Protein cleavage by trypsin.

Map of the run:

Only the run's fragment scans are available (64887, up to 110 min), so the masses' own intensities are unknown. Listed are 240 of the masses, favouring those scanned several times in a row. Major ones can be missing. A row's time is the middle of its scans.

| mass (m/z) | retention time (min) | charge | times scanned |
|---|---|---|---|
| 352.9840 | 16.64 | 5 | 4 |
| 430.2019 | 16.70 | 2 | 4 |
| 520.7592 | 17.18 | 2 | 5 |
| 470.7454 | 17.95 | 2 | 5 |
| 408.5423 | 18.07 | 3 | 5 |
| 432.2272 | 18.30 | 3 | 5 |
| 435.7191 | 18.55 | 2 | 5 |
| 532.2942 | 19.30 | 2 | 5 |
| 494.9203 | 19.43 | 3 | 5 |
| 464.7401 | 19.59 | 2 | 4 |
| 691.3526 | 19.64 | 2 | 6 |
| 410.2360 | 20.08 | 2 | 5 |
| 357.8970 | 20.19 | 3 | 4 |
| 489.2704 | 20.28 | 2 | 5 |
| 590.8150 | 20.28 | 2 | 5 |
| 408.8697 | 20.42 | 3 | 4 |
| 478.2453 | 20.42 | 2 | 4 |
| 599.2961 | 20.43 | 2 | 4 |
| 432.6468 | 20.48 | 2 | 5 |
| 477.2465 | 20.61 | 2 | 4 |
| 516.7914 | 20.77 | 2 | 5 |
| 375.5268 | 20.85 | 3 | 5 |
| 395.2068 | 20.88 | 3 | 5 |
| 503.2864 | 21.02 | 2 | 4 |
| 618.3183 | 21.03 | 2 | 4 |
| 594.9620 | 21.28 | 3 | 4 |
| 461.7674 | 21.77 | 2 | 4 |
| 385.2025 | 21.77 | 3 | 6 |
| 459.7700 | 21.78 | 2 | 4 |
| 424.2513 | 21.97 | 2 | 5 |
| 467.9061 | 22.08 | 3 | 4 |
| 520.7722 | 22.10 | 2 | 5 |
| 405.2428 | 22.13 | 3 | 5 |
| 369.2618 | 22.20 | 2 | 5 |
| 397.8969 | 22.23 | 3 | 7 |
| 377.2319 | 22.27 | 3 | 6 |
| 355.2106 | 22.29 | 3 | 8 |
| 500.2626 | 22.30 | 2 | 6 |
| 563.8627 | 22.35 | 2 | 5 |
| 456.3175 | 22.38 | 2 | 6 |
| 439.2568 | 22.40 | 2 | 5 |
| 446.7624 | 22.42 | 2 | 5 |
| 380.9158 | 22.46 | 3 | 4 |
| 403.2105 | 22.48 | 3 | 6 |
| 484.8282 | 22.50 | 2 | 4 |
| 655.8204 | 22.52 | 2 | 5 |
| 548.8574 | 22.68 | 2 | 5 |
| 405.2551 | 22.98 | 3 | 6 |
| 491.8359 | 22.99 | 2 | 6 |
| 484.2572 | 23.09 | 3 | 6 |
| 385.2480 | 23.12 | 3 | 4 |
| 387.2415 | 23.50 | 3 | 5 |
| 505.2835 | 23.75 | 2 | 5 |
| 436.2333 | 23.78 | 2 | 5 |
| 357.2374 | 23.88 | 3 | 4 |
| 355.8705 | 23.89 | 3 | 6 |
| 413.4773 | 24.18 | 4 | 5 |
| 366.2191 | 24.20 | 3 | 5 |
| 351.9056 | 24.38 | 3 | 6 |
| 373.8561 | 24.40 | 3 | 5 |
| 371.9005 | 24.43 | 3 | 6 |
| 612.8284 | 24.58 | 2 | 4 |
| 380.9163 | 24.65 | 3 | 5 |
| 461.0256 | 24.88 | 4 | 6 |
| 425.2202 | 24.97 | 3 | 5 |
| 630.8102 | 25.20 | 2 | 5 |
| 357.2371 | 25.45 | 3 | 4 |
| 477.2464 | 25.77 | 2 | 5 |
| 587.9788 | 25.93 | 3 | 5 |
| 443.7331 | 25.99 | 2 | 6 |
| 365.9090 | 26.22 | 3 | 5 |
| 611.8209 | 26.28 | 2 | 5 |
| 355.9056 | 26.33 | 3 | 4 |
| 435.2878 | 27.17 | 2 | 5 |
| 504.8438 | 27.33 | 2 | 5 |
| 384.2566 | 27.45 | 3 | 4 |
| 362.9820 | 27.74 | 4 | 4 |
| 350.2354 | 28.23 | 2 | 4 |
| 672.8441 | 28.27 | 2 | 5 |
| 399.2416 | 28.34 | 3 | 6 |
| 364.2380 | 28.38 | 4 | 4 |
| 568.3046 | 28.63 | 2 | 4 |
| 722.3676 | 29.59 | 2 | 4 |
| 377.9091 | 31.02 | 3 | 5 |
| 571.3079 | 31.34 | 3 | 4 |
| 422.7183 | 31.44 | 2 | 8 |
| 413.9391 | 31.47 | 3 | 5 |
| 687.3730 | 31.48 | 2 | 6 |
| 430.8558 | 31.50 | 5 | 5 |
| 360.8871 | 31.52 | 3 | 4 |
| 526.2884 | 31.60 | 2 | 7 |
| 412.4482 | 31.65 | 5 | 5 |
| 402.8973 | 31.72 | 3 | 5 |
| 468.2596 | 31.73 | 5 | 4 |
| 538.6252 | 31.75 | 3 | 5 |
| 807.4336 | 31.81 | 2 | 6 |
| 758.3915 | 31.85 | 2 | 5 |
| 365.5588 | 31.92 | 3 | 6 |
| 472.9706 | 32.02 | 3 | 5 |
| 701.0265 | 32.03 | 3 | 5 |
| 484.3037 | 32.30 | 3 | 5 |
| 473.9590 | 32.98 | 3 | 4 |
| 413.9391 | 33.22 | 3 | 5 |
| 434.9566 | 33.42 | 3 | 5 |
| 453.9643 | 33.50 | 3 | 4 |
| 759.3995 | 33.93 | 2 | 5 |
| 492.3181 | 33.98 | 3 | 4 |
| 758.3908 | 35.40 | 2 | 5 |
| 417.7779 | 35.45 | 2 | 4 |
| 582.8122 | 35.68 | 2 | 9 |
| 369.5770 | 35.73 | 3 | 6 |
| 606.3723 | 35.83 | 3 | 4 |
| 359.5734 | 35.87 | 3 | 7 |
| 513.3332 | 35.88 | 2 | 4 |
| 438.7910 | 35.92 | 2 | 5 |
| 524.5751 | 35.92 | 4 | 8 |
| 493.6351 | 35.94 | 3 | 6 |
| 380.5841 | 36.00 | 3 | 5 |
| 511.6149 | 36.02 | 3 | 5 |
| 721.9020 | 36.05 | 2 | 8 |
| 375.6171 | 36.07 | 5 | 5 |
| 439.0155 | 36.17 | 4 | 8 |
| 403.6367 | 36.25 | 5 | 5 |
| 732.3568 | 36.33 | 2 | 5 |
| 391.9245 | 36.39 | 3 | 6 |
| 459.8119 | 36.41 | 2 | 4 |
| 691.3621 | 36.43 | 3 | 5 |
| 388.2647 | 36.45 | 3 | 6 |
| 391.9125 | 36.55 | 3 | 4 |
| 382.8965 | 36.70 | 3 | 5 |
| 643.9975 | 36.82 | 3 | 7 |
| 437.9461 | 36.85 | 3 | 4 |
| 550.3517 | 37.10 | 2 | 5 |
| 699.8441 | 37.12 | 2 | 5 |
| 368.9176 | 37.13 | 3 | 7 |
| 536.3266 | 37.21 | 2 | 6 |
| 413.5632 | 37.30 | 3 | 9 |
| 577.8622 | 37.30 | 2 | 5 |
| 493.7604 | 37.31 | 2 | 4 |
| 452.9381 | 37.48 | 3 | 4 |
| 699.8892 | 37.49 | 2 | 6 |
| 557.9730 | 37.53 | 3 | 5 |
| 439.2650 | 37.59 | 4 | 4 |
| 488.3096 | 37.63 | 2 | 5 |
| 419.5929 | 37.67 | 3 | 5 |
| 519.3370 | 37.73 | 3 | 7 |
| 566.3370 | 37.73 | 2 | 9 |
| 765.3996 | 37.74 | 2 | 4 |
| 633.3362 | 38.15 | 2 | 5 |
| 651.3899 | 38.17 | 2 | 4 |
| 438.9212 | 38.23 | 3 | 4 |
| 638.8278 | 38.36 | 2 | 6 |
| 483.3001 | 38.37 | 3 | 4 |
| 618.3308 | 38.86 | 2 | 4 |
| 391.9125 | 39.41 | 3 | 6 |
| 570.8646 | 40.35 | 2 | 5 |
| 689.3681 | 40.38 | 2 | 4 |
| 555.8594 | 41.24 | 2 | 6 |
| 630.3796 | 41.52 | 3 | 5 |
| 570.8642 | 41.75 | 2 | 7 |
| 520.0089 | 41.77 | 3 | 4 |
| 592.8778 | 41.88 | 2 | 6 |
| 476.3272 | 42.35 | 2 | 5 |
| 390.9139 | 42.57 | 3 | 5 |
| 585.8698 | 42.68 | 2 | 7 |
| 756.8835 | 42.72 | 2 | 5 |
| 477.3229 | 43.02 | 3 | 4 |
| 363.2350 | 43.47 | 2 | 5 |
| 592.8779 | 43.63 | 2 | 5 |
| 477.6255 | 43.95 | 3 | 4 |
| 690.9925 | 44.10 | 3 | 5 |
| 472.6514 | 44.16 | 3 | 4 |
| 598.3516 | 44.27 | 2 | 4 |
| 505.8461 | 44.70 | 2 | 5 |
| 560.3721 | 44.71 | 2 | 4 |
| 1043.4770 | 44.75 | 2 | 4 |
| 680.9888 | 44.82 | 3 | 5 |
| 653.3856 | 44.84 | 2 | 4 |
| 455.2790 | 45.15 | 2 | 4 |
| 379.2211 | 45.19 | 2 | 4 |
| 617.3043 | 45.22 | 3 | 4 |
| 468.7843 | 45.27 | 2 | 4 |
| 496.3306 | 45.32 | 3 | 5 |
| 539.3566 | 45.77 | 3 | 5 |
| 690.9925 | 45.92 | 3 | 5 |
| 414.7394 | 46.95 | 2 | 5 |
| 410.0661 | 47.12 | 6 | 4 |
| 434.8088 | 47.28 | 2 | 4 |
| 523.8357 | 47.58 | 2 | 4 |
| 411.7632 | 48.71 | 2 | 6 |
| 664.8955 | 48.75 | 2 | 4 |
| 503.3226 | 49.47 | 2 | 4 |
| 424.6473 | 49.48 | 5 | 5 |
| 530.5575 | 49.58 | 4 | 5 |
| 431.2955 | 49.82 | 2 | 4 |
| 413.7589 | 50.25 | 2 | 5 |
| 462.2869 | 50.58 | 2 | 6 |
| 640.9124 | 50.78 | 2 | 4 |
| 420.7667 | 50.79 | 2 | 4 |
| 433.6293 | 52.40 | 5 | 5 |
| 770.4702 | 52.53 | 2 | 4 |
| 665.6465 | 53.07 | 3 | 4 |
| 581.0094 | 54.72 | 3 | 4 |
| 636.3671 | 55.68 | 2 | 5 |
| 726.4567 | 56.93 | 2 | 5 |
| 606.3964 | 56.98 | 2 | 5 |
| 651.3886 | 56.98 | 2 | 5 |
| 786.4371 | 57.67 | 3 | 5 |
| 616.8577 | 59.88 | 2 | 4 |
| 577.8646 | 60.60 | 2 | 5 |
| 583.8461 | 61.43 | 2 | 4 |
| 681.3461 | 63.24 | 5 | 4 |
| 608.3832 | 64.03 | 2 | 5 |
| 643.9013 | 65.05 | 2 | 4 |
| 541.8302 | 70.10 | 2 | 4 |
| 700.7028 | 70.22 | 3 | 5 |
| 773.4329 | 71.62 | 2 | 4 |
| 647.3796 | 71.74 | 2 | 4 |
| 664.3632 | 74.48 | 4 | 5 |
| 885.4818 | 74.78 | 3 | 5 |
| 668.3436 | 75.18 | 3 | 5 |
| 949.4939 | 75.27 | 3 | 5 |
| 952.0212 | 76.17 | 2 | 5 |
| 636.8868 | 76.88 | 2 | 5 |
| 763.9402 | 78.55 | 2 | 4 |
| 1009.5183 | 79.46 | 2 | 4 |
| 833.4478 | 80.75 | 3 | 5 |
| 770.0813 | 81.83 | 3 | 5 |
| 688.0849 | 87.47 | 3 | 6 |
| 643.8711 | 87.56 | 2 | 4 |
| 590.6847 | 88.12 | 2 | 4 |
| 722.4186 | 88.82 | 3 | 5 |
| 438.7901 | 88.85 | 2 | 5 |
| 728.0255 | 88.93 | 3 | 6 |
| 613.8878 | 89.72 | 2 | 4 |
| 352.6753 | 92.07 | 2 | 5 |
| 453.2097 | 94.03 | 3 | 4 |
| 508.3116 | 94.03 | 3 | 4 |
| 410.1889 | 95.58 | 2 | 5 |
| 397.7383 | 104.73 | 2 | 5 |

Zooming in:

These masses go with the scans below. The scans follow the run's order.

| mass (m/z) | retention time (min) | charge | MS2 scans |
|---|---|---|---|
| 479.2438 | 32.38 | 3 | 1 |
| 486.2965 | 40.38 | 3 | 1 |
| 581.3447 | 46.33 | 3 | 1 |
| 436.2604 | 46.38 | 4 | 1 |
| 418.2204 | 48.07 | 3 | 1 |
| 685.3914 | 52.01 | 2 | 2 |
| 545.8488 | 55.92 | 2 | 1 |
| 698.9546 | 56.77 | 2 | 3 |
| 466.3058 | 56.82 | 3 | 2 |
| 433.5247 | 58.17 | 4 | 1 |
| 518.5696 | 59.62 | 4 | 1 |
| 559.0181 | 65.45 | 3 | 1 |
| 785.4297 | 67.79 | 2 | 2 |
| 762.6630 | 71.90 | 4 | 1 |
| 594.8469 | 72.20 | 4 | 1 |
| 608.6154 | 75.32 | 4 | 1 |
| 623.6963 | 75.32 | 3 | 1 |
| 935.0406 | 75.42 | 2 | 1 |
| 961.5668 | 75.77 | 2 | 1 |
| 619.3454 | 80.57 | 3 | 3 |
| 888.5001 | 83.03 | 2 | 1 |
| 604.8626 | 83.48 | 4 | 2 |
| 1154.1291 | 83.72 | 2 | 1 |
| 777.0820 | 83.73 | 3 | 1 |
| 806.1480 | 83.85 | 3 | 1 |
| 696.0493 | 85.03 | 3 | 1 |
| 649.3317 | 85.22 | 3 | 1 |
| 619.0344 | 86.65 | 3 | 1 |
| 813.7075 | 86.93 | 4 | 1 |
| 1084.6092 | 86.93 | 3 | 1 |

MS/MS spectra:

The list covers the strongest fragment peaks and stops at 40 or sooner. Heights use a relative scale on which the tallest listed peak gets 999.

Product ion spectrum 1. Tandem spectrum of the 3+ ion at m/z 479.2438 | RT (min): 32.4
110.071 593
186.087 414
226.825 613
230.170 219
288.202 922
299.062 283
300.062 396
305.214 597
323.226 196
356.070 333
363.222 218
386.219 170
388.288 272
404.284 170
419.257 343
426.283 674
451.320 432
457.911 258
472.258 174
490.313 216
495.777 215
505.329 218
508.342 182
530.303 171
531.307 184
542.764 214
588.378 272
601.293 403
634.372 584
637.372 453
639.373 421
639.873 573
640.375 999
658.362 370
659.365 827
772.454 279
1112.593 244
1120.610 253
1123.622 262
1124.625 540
Labelled peaks: 288.202 is y2, 404.284 is b1, 505.329 is b2, 634.372 is b3, 386.219 is b4²⁺, 601.293 is y5-CH4SO, 457.911 is prec-CH4SO³⁺, 110.071 is immonium H, 305.214 is whole tag
Assignment: (tmtpro)-VTEHM(ox)DDIR, 0.99

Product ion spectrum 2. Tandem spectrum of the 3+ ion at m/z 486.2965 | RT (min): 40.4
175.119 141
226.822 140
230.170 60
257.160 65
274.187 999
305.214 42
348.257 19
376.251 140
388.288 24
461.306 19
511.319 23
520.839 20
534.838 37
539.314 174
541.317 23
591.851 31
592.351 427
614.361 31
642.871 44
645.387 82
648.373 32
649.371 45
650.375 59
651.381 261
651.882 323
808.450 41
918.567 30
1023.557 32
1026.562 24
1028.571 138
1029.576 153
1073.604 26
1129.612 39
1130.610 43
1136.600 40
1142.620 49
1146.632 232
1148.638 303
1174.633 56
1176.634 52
Labelled peaks: 175.119 is y1, 274.187 is y2, 918.567 is y5, 541.317 is y6²⁺, 376.251 is b1, 539.314 is b2, 534.838 is b4²⁺, 592.351 is b5²⁺, 257.160 is y2-NH3, 348.257 is a1, 511.319 is a2, 645.387 is int. PK(tmtpro)D, 808.450 is int. YPK(tmtpro)D, 305.214 is whole tag
Assignment: (tmtpro)-AYPK(tmtpro)DVR, 0.99

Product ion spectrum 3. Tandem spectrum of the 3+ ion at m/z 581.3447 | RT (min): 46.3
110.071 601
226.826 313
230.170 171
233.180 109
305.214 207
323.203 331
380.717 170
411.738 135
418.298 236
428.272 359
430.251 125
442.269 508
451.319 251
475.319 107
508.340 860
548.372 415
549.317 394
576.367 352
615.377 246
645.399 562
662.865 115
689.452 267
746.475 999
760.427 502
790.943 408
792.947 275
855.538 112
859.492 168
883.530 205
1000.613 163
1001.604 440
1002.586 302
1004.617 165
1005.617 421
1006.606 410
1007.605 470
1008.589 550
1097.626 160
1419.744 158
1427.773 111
Labelled peaks: 451.319 is y1, 508.340 is y2, 645.399 is y3, 323.203 is y3²⁺, 760.427 is y4, 380.717 is y4²⁺, 859.492 is y5, 430.251 is y5²⁺, 662.865 is y10²⁺, 418.298 is b1, 475.319 is b2, 576.367 is b3, 689.452 is b4, 746.475 is b5, 883.530 is b6, 442.269 is b6²⁺, 1097.626 is b8, 549.317 is b8²⁺, 548.372 is a3, 855.538 is a6, 110.071 is immonium H, 305.214 is whole tag
Assignment: (tmtpro)-IGTIGHVDHGK(tmtpro), 0.99

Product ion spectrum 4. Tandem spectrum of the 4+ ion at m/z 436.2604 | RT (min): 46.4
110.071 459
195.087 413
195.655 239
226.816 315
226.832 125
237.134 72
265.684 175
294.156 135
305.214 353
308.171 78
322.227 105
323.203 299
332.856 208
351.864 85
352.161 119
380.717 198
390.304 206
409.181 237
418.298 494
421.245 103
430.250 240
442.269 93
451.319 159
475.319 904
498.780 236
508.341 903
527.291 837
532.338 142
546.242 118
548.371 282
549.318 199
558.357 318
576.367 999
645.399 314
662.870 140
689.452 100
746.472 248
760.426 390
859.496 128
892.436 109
The same neutral mass as scan 3, in a different charge state and at about the same time. Recurring here: that scan's y2, y3, y3²⁺, y4, y4²⁺, y5, y5²⁺ and y10²⁺.
Labelled peaks: 451.319 is y1, 508.341 is y2, 645.399 is y3, 323.203 is y3²⁺, 760.426 is y4, 380.717 is y4²⁺, 859.496 is y5, 430.250 is y5²⁺, 498.780 is y6²⁺, 332.856 is y6³⁺, 527.291 is y7²⁺, 351.864 is y7³⁺, 662.870 is y10²⁺, 418.298 is b1, 475.319 is b2, 576.367 is b3, 689.452 is b4, 746.472 is b5, 442.269 is b6²⁺, 549.318 is b8²⁺, 421.245 is y5-H2O²⁺, 558.357 is b3-H2O, 390.304 is a1, 548.371 is a3, 195.087 is int. GH, 237.134 is int. HV, 294.156 is int. GHV, 308.171 is int. IGH, 352.161 is int. HVD, 409.181 is int. GHVD, 110.071 is immonium H, 305.214 is whole tag
Assignment: (tmtpro)-IGTIGHVDHGK(tmtpro), 0.99

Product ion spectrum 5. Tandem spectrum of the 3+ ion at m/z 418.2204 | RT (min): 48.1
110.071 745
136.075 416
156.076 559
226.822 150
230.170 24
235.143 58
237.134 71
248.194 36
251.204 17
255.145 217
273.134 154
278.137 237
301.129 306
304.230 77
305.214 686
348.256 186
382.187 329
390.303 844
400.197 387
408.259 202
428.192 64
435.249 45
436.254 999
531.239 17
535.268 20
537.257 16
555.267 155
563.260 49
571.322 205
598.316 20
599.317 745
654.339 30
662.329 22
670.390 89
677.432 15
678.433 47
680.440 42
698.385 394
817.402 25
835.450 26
Labelled peaks: 156.076 is y1, 255.145 is y2, 555.267 is y4, 278.137 is y4²⁺, 654.339 is y5, 817.402 is y6, 436.254 is b1, 599.317 is b2, 698.385 is b3, 835.450 is b4, 237.134 is y2-H2O, 400.197 is y3-H2O, 537.257 is y4-H2O, 408.259 is a1, 571.322 is a2, 670.390 is a3, 273.134 is int. HY-CO, 301.129 is int. HY, 563.260 is int. YVHY, 110.071 is immonium H, 136.075 is immonium Y, 305.214 is whole tag
Assignment: (tmtpro)-MYVHYVH, 0.99

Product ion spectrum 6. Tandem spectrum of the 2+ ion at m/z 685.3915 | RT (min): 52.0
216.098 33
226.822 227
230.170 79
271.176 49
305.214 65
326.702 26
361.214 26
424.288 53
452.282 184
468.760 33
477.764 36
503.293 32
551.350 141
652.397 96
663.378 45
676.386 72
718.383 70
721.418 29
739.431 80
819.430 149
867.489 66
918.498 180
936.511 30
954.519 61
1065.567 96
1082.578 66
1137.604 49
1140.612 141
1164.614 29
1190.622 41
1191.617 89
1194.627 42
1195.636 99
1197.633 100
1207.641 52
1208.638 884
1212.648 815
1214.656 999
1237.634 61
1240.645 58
Labelled peaks: 503.293 is y4, 718.383 is y6, 819.430 is y7, 918.498 is y8, 452.282 is b1, 551.350 is b2, 652.397 is b3, 739.431 is b4, 867.489 is b5, 954.519 is b6, 1082.578 is b7, 271.176 is y2-NH3, 721.418 is b4-H2O, 936.511 is b6-H2O, 424.288 is a1, 676.386 is prec-H2O²⁺, 305.214 is whole tag
Assignment: (tmtpro)-FVTSQSQLR, 0.99

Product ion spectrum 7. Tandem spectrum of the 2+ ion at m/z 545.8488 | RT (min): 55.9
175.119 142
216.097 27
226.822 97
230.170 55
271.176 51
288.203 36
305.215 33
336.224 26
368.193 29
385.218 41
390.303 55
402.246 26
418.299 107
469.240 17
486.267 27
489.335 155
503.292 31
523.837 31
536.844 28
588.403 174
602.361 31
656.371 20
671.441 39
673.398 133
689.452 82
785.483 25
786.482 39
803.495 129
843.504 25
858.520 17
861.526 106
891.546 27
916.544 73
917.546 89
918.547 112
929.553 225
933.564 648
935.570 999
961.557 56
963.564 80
Labelled peaks: 175.119 is y1, 288.203 is y2, 402.246 is y3, 503.292 is y4, 602.361 is y5, 673.398 is y6, 418.299 is b1, 489.335 is b2, 588.403 is b3, 689.452 is b4, 803.495 is b5, 271.176 is y2-NH3, 385.218 is y3-NH3, 486.267 is y4-NH3, 656.371 is y6-NH3, 671.441 is b4-H2O, 785.483 is b5-H2O, 390.303 is a1, 536.844 is prec-H2O²⁺, 305.215 is whole tag
Assignment: (tmtpro)-IAVTNLR, 0.99

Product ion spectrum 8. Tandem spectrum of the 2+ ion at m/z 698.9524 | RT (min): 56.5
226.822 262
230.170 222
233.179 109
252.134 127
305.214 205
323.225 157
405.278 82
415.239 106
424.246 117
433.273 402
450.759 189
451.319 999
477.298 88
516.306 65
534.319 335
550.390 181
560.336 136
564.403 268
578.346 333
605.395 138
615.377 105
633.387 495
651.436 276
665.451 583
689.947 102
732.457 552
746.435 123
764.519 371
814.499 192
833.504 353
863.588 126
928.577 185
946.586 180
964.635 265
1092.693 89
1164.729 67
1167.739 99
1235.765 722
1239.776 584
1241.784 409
Labelled peaks: 451.319 is y1, 564.403 is y2, 665.451 is y3, 764.519 is y4, 863.588 is y5, 964.635 is y6, 433.273 is b1, 534.319 is b2, 633.387 is b3, 732.457 is b4, 833.504 is b5, 946.586 is b6, 516.306 is b2-H2O, 615.377 is b3-H2O, 928.577 is b6-H2O, 405.278 is a1, 605.395 is a3, 689.947 is prec-H2O²⁺, 305.214 is whole tag
Assignment: (tmtpro)-QTVVTIK(tmtpro), 0.99
Another precursor seems to contribute: (tmtpro)-TATPATASQFYTVK(tmtpro)/3 at m/z 698.73, with 477.298 is b2, 550.390 is y2, 578.346 is b3, 651.436 is y3, 746.435 is b5, 814.499 is y4

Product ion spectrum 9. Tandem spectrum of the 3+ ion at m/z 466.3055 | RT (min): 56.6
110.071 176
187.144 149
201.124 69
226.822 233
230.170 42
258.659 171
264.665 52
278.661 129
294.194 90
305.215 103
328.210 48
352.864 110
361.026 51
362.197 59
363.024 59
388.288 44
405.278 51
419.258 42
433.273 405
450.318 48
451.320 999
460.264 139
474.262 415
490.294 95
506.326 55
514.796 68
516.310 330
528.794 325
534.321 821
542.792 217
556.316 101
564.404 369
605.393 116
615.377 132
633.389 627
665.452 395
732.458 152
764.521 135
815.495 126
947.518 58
Same neutral mass as scan 8, at another charge and at about the same time. Shared peaks include scan 8's b1, b2, b3, b4, y1, y2, y3 and y4.
Labelled peaks: 451.320 is y1, 564.404 is y2, 665.452 is y3, 764.521 is y4, 433.273 is b1, 534.321 is b2, 633.389 is b3, 732.458 is b4, 516.310 is b2-H2O, 615.377 is b3-H2O, 815.495 is b5-H2O, 405.278 is a1, 506.326 is a2, 605.393 is a3, 201.124 is int. TV, 305.215 is whole tag
Assignment: (tmtpro)-QTVVTIK(tmtpro), 0.99

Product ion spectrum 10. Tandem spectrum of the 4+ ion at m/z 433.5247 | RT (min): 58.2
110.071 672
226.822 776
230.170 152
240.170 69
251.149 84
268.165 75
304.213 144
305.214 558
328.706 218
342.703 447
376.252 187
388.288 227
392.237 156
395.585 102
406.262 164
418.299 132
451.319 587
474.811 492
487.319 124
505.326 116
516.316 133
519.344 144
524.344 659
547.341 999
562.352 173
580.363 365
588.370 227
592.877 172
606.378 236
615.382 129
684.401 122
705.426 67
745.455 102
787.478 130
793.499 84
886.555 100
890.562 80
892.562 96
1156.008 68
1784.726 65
Labelled peaks: 451.319 is y1, 304.213 is y2²⁺, 474.811 is y5²⁺, 524.344 is y6²⁺, 592.877 is y7²⁺, 395.585 is y7³⁺, 547.341 is b2, 684.401 is b3, 342.703 is b3²⁺, 392.237 is b4²⁺, 505.326 is b6²⁺, 705.426 is y3-NH3, 406.262 is a1, 519.344 is a2, 251.149 is int. IH, 110.071 is immonium H, 305.214 is whole tag
Assignment: (tmtpro)-EIHVLLDRK(tmtpro), 0.98

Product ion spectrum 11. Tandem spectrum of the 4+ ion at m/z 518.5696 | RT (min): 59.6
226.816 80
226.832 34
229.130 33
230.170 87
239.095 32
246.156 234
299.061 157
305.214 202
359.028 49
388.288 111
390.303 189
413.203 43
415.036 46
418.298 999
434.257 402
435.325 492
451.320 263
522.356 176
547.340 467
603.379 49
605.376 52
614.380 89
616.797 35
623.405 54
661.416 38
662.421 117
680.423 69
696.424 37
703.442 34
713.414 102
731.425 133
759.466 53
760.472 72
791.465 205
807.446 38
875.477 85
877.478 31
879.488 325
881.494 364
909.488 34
Labelled peaks: 451.320 is y1, 522.356 is y2, 623.405 is y3, 680.423 is y4, 614.380 is y6²⁺, 434.257 is b1, 547.340 is b2, 731.425 is b4, 696.424 is b7²⁺, 662.421 is y4-H2O, 605.376 is y6-H2O²⁺, 713.414 is b4-H2O, 413.203 is int. PSLD, 661.416 is int. LDK(tmtpro), 305.214 is whole tag
Assignment: (tmtpro)-EIPSLDK(tmtpro)GTAK(tmtpro), 0.99

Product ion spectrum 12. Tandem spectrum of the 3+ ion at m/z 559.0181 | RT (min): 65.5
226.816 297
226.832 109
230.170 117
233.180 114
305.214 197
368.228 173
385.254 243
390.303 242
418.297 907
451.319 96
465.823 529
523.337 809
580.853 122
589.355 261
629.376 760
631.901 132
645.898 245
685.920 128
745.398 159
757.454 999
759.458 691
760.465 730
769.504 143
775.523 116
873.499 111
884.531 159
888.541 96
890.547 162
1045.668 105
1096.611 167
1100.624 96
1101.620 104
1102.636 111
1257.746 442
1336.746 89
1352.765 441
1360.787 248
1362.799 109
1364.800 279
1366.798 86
Labelled peaks: 385.254 is y3, 465.823 is y5²⁺, 1045.668 is y6, 523.337 is y6²⁺, 580.853 is y7²⁺, 1257.746 is y8, 629.376 is y8²⁺, 418.297 is b1, 745.398 is b4, 589.355 is b5²⁺, 645.898 is b6²⁺, 368.228 is y3-NH3, 390.303 is a1, 873.499 is int. PDDK(tmtpro)L, 305.214 is whole tag
Assignment: (tmtpro)-LPDDK(tmtpro)LPLR, 0.99

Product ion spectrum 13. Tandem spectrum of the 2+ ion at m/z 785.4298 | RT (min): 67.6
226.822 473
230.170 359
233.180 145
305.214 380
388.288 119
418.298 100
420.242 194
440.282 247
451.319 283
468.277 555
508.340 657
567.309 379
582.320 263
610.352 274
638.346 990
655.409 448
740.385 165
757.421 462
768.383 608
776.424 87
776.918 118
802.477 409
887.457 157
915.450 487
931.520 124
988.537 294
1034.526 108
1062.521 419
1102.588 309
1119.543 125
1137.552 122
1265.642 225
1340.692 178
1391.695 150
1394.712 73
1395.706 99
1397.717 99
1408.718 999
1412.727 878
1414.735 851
Labelled peaks: 451.319 is y1, 508.340 is y2, 655.409 is y3, 802.477 is y4, 931.520 is y5, 988.537 is y6, 1102.588 is y7, 468.277 is b1, 582.320 is b2, 768.383 is b4, 915.450 is b5, 1062.521 is b6, 1119.543 is b7, 440.282 is a1, 740.385 is a4, 887.457 is a5, 1034.526 is a6, 776.424 is prec-H2O²⁺, 776.918 is prec-NH3²⁺, 305.214 is whole tag
Assignment: (tmtpro)-YNGEFFGK(tmtpro), 0.99

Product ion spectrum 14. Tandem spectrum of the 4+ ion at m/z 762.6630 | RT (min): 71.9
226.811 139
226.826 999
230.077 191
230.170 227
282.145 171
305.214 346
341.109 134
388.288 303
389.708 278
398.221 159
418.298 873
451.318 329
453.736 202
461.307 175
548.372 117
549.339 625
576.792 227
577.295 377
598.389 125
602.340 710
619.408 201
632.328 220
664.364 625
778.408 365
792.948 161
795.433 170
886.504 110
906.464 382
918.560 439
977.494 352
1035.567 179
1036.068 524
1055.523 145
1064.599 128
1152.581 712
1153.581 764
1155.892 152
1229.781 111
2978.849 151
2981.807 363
Labelled peaks: 602.340 is y5, 1055.523 is y10, 1152.581 is y11, 576.792 is y11²⁺, 792.948 is y12²⁺, 1035.567 is y17²⁺, 418.298 is b1, 549.339 is b2, 664.364 is b3, 778.408 is b4, 906.464 is b5, 977.494 is b6, 1036.068 is b14-H2O²⁺, 230.077 is int. DN, 282.145 is int. PPS, 619.408 is int. SVK(tmtpro), 918.560 is int. PTTSVK(tmtpro), 305.214 is whole tag, 577.295 is y11²⁺ 13C, 1153.581 is y11 13C
Assignment: (tmtpro)-LMDNQAPTTSVK(tmtpro)PPSGPN(deam)GAWLR as its M+1 isotope, 0.90

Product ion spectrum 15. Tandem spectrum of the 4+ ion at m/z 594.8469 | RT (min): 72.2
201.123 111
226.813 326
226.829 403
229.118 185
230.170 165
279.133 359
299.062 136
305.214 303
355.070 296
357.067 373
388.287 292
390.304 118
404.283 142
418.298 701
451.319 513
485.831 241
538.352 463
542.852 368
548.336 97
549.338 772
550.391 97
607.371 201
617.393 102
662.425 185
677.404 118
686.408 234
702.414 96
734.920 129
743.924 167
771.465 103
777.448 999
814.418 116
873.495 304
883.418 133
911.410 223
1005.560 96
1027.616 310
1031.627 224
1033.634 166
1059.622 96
Labelled peaks: 451.319 is y1, 538.352 is y2, 485.831 is y3²⁺, 542.852 is y4²⁺, 607.371 is y5²⁺, 686.408 is y7²⁺, 743.924 is y8²⁺, 418.298 is b1, 549.338 is b2, 662.425 is b3, 777.448 is b4, 1005.560 is b6, 677.404 is y7-H2O²⁺, 734.920 is y8-H2O²⁺, 390.304 is a1, 201.123 is int. ID-CO, 229.118 is int. ID, 305.214 is whole tag
Assignment: (tmtpro)-IMIDLDGTENK(tmtpro)SK(tmtpro), 0.99

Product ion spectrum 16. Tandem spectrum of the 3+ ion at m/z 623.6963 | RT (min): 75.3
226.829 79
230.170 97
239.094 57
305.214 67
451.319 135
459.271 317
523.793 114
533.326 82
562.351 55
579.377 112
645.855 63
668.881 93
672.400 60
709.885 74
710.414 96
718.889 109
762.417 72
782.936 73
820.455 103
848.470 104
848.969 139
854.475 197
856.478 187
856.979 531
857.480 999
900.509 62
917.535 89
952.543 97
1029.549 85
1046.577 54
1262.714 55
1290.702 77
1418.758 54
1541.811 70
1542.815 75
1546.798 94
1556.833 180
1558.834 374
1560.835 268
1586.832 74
Labelled peaks: 451.319 is y1, 579.377 is y2, 710.414 is y3, 952.543 is y5, 668.881 is y8²⁺, 533.326 is b2, 917.535 is b5, 459.271 is b5²⁺, 1046.577 is b6, 523.793 is b6²⁺, 1290.702 is b8, 645.855 is b8²⁺, 1418.758 is b9, 709.885 is b9²⁺, 562.351 is y2-NH3, 672.400 is b3-NH3, 900.509 is b5-NH3, 1029.549 is b6-NH3, 1262.714 is a8, 305.214 is whole tag
Assignment: (tmtpro)-LDRIDELMQK(tmtpro), 0.99

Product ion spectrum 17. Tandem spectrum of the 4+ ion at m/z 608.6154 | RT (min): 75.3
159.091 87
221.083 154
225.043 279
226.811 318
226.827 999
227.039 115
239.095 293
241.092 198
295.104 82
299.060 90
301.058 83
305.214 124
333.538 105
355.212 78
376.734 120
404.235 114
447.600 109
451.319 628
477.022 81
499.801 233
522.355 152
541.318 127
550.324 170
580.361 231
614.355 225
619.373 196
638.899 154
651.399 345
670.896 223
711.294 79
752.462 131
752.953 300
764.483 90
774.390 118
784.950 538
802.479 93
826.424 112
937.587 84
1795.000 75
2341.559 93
Labelled peaks: 451.319 is y1, 580.361 is y2, 651.399 is y3, 764.483 is y4, 499.801 is b3²⁺, 550.324 is b4²⁺, 614.355 is b5²⁺, 670.896 is b6²⁺, 784.950 is b8²⁺, 541.318 is b4-H2O²⁺, 305.214 is whole tag
Assignment: (tmtpro)-M(ox)NK(tmtpro)TQLIDVIAEK(tmtpro), 0.99

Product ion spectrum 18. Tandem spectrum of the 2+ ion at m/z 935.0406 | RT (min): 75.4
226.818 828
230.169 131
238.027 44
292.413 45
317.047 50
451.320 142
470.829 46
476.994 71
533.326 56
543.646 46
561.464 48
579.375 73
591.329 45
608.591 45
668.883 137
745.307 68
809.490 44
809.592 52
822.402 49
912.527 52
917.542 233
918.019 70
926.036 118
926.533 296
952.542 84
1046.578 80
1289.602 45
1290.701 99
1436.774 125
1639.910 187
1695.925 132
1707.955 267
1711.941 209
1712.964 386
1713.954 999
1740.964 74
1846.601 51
The same neutral mass as scan 16, in a different charge state and at about the same time. Shared peaks include scan 16's b2, b5, b6, b8, y1, y2, y5 and y8²⁺.
Labelled peaks: 451.320 is y1, 579.375 is y2, 952.542 is y5, 668.883 is y8²⁺, 533.326 is b2, 917.542 is b5, 1046.578 is b6, 1290.701 is b8, 926.036 is prec-H2O²⁺, 926.533 is prec-NH3²⁺
Assignment: (tmtpro)-LDRIDELMQK(tmtpro), 0.99

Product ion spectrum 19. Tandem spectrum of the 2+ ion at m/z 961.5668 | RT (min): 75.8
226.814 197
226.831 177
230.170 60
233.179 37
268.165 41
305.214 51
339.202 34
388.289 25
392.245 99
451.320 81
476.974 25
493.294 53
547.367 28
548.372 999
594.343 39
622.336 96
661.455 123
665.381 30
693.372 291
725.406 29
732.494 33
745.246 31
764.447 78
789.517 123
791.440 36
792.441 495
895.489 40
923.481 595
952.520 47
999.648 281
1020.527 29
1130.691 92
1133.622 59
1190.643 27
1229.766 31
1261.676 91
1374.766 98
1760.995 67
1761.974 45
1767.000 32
Labelled peaks: 451.320 is y1, 548.372 is y2, 661.455 is y3, 732.494 is y4, 789.517 is y5, 999.648 is y7, 1130.691 is y8, 1229.766 is y9, 392.245 is b1, 493.294 is b2, 622.336 is b3, 693.372 is b4, 792.441 is b5, 923.481 is b6, 1020.527 is b7, 1133.622 is b8, 1190.643 is b9, 1261.676 is b10, 1374.766 is b11, 594.343 is a3, 665.381 is a4, 764.447 is a5, 895.489 is a6, 268.165 is int. PIG, 339.202 is int. PIGA, 305.214 is whole tag
Assignment: (tmtpro)-STEAVMPIGALPK(tmtpro), 0.99

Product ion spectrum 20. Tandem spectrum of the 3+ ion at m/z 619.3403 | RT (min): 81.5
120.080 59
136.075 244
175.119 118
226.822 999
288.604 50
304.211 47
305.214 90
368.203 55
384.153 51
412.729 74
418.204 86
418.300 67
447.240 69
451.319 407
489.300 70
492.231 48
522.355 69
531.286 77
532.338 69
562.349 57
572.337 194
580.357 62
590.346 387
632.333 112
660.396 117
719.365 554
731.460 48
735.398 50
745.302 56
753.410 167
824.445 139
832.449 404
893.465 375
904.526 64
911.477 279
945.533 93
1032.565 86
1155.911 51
Labelled peaks: 175.119 is y1, 418.204 is y3, 531.286 is y4, 632.333 is y5, 719.365 is y6, 832.449 is y7, 945.533 is y8, 1032.565 is y9, 489.300 is b2, 590.346 is b3, 753.410 is b4, 824.445 is b5, 911.477 is b6, 572.337 is b3-H2O, 735.398 is b4-H2O, 893.465 is b6-H2O, 562.349 is a3, 136.075 is immonium Y, 305.214 is whole tag
Assignment: (tmtpro)-PSTYASIISTIQDR, 0.99

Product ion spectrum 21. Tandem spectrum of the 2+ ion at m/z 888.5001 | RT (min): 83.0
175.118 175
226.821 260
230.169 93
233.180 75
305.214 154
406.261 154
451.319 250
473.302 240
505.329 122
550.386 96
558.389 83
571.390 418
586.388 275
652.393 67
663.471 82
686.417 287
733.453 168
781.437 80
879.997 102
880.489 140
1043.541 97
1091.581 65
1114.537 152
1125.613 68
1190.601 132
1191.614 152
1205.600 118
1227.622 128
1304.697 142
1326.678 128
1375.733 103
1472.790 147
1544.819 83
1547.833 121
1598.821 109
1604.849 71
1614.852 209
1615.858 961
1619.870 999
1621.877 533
Labelled peaks: 175.118 is y1, 571.390 is y5, 686.417 is y6, 1043.541 is y9, 1190.601 is y10, 473.302 is b2, 586.388 is b3, 733.453 is b4, 1205.600 is b8, 558.389 is a3, 305.214 is whole tag, 1191.614 is y10 13C
Assignment: (tmtpro)-PALFNQDDLVALR, 0.99

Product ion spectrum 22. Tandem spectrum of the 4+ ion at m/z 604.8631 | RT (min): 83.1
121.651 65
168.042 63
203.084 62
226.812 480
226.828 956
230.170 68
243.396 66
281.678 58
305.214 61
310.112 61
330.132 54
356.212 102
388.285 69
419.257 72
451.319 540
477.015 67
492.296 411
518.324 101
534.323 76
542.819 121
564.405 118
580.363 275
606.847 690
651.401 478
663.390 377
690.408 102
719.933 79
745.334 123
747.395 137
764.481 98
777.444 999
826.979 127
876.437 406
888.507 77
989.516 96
Against scan 17, the neutral mass is about 15.01 Da lighter. Recurring here: scan 17's y1, y2, y3 and y4. Shifted by that mass, divided by the ion's charge: that scan's b3²⁺ to 492.296, b4²⁺ to 542.819, b5²⁺ to 606.847, b6²⁺ to 663.390, b8²⁺ to 777.444.
Labelled peaks: 451.319 is y1, 580.363 is y2, 651.401 is y3, 764.481 is y4, 492.296 is b3²⁺, 542.819 is b4²⁺, 606.847 is b5²⁺, 663.390 is b6²⁺, 719.933 is b7²⁺, 777.444 is b8²⁺, 826.979 is b9²⁺, 281.678 is y2-H2O²⁺, 305.214 is whole tag
Assignment: (tmtpro)-MN(deam)K(tmtpro)TQLIDVIAEK(tmtpro), 0.95

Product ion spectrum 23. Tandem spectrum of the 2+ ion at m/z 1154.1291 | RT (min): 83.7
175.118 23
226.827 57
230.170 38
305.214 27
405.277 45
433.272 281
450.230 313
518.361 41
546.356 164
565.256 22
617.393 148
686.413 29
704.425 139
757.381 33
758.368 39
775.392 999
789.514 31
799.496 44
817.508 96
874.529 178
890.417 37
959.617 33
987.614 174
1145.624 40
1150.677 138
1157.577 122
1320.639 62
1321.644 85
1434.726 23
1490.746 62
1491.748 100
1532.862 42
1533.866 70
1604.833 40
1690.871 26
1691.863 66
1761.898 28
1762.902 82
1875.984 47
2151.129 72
Labelled peaks: 175.118 is y1, 450.230 is y4, 565.256 is y5, 775.392 is y7, 890.417 is y8, 1157.577 is y11, 1320.639 is y12, 1490.746 is y14, 1690.871 is y16, 1761.898 is y17, 433.272 is b1, 546.356 is b2, 617.393 is b3, 704.425 is b4, 817.508 is b5, 874.529 is b6, 987.614 is b7, 1150.677 is b8, 1532.862 is b12, 757.381 is y7-H2O, 758.368 is y7-NH3, 686.413 is b4-H2O, 799.496 is b5-H2O, 405.277 is a1, 518.361 is a2, 789.514 is a5, 959.617 is a7, 1145.624 is prec-NH3²⁺, 305.214 is whole tag, 1321.644 is y12 13C, 1491.748 is y14 13C, 1533.866 is b12 13C
Assignment: (tmtpro)-QIASLGIYPAVDPLDSTSR, 0.99

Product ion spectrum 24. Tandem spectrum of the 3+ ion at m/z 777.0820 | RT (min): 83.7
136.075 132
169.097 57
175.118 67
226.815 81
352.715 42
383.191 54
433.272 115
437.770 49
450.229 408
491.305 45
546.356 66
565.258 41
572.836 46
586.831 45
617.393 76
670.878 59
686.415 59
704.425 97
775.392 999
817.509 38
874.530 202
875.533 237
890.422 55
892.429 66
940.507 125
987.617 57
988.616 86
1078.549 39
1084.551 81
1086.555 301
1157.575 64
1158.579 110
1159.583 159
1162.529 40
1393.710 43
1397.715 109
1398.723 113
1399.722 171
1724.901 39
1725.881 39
Labelled peaks: none made
Assignment: no reliable match

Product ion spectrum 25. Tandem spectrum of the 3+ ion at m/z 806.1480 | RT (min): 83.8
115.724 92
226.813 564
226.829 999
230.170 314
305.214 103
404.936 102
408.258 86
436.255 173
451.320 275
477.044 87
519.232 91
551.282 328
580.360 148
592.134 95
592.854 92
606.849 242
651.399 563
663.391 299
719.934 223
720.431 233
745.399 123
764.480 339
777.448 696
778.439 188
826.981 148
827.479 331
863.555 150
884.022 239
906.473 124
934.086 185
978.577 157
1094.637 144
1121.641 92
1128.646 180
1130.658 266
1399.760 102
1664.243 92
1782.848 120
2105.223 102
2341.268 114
Same neutral mass as scan 22, at another charge. The peaks in common include scan 22's b6²⁺, b7²⁺, b8²⁺, b9²⁺, y1, y2, y3 and y4.
Labelled peaks: 451.320 is y1, 580.360 is y2, 651.399 is y3, 764.480 is y4, 863.555 is y5, 978.577 is y6, 436.255 is b1, 551.282 is b2, 606.849 is b5²⁺, 663.391 is b6²⁺, 719.934 is b7²⁺, 777.448 is b8²⁺, 826.981 is b9²⁺, 408.258 is a1, 305.214 is whole tag, 720.431 is b7²⁺ 13C
Assignment: (tmtpro)-MN(deam)K(tmtpro)TQLIDVIAEK(tmtpro), 0.98

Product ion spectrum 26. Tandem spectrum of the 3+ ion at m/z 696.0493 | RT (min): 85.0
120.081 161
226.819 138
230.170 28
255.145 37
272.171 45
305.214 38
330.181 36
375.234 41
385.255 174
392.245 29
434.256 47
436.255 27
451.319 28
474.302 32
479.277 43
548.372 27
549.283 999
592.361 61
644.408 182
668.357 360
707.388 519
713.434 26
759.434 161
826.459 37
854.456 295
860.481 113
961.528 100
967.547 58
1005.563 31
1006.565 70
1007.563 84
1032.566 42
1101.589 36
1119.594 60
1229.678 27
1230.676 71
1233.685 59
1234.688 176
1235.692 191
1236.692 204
Labelled peaks: 375.234 is y3, 474.302 is y4, 644.408 is y6, 759.434 is y7, 860.481 is y8, 961.528 is y9, 1032.566 is y10, 1119.594 is y11, 392.245 is b1, 479.277 is b2, 592.361 is b3, 707.388 is b4, 854.456 is b5, 967.547 is b6, 1101.589 is y11-H2O, 826.459 is a5, 120.081 is immonium F, 305.214 is whole tag
Assignment: (tmtpro)-SSLDFLSATTN(deam)GLVLSR, 0.99

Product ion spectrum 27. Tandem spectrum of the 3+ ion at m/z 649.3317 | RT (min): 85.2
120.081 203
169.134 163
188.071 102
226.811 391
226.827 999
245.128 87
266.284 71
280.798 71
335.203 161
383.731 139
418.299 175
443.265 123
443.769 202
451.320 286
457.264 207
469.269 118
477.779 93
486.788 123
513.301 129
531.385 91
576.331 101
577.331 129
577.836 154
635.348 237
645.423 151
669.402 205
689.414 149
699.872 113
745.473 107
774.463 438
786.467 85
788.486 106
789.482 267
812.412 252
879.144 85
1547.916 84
Labelled peaks: 418.299 is b1, 669.402 is b3, 335.203 is b3²⁺, 383.731 is b4²⁺, 457.264 is b5²⁺, 577.836 is b7²⁺, 635.348 is b8²⁺, 699.872 is b9²⁺, 120.081 is immonium F
Assignment: (tmtpro)-LHNPFLQDEM(ox)PVW, 0.99

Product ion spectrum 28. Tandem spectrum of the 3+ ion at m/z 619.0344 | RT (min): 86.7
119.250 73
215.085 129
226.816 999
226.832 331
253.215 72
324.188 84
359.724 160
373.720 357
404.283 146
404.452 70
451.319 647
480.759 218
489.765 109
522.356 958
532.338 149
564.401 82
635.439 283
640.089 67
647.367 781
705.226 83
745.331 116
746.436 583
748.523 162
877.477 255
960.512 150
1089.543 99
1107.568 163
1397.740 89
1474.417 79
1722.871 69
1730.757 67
Labelled peaks: 451.319 is y1, 522.356 is y2, 635.439 is y3, 748.523 is y4, 404.283 is b1, 532.338 is b2, 647.367 is b3, 746.436 is b4, 877.477 is b5, 1107.568 is b7, 960.512 is b6-H2O
Assignment: (tmtpro)-VQDVMTELIAK(tmtpro), 0.99

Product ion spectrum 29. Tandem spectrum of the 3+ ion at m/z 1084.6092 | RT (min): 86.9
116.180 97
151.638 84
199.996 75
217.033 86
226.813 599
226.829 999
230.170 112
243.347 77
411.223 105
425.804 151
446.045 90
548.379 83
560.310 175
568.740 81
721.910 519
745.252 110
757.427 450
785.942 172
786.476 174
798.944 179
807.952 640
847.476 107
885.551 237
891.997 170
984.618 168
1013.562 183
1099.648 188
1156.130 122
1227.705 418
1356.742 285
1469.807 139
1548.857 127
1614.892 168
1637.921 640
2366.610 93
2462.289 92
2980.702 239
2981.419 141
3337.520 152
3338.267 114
Labelled peaks: 560.310 is y6, 786.476 is y8, 885.551 is y9, 984.618 is y10, 1099.648 is y11, 1227.705 is y13, 1356.742 is y14, 1637.921 is y17, 425.804 is b2²⁺, 721.910 is b8²⁺, 757.427 is b9²⁺, 1614.892 is b10, 807.952 is b10²⁺, 891.997 is b12²⁺, 798.944 is b10-H2O²⁺, 847.476 is b11-H2O²⁺, 411.223 is int. PALE
Assignment: (tmtpro)-IK(tmtpro)GFSGEDATPALEGADVVLISAGVAR, 0.90

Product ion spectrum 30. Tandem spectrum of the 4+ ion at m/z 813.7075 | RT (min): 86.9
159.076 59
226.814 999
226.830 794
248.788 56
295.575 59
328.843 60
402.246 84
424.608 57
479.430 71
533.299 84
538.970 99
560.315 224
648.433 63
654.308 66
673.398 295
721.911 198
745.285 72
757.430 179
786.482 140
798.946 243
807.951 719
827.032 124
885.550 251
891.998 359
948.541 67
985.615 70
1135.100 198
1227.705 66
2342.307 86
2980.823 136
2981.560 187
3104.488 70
The same neutral mass as scan 29, in a different charge state and at about the same time. Shared peaks include that scan's b8²⁺, b9²⁺, b10²⁺, b12²⁺, y6, y8, y9 and y13.
Labelled peaks: 402.246 is y4, 560.315 is y6, 673.398 is y7, 786.482 is y8, 885.550 is y9, 1227.705 is y13, 721.911 is b8²⁺, 757.430 is b9²⁺, 807.951 is b10²⁺, 891.998 is b12²⁺, 948.541 is b13²⁺, 798.946 is b10-H2O²⁺, 159.076 is int. SA
Assignment: (tmtpro)-IK(tmtpro)GFSGEDATPALEGADVVLISAGVAR, 0.90

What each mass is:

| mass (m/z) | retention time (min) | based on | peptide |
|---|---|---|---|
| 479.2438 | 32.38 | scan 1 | (tmtpro)-VTEHM(ox)DDIR |
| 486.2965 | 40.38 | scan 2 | (tmtpro)-AYPK(tmtpro)DVR |
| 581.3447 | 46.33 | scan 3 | (tmtpro)-IGTIGHVDHGK(tmtpro) |
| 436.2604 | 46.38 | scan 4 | (tmtpro)-IGTIGHVDHGK(tmtpro) |
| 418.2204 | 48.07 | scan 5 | (tmtpro)-MYVHYVH |
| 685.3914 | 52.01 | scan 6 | (tmtpro)-FVTSQSQLR |
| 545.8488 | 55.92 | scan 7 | (tmtpro)-IAVTNLR |
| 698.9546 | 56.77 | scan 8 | (tmtpro)-QTVVTIK(tmtpro) |
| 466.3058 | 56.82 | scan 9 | (tmtpro)-QTVVTIK(tmtpro) |
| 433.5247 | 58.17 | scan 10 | (tmtpro)-EIHVLLDRK(tmtpro) |
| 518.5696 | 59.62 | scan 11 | (tmtpro)-EIPSLDK(tmtpro)GTAK(tmtpro) |
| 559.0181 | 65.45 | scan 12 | (tmtpro)-LPDDK(tmtpro)LPLR |
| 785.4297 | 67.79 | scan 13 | (tmtpro)-YNGEFFGK(tmtpro) |
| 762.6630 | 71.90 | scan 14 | (tmtpro)-LMDNQAPTTSVK(tmtpro)PPSGPN(deam)GAWLR as its M+1 isotope |
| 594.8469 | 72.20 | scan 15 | (tmtpro)-IMIDLDGTENK(tmtpro)SK(tmtpro) |
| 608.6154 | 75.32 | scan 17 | (tmtpro)-M(ox)NK(tmtpro)TQLIDVIAEK(tmtpro) |
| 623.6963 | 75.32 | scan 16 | (tmtpro)-LDRIDELMQK(tmtpro) |
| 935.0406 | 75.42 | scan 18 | (tmtpro)-LDRIDELMQK(tmtpro) |
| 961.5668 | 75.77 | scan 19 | (tmtpro)-STEAVMPIGALPK(tmtpro) |
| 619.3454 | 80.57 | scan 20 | (tmtpro)-PSTYASIISTIQDR |
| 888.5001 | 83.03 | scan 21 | (tmtpro)-PALFNQDDLVALR |
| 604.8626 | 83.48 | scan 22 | (tmtpro)-MN(deam)K(tmtpro)TQLIDVIAEK(tmtpro) |
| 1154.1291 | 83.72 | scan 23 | (tmtpro)-QIASLGIYPAVDPLDSTSR |
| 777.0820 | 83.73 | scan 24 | not assigned |
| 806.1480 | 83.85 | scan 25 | (tmtpro)-MN(deam)K(tmtpro)TQLIDVIAEK(tmtpro) |
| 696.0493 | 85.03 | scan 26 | (tmtpro)-SSLDFLSATTN(deam)GLVLSR |
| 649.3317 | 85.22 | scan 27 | (tmtpro)-LHNPFLQDEM(ox)PVW |
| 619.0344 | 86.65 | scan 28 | (tmtpro)-VQDVMTELIAK(tmtpro) |
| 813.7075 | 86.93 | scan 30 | (tmtpro)-IK(tmtpro)GFSGEDATPALEGADVVLISAGVAR |
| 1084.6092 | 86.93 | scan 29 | (tmtpro)-IK(tmtpro)GFSGEDATPALEGADVVLISAGVAR |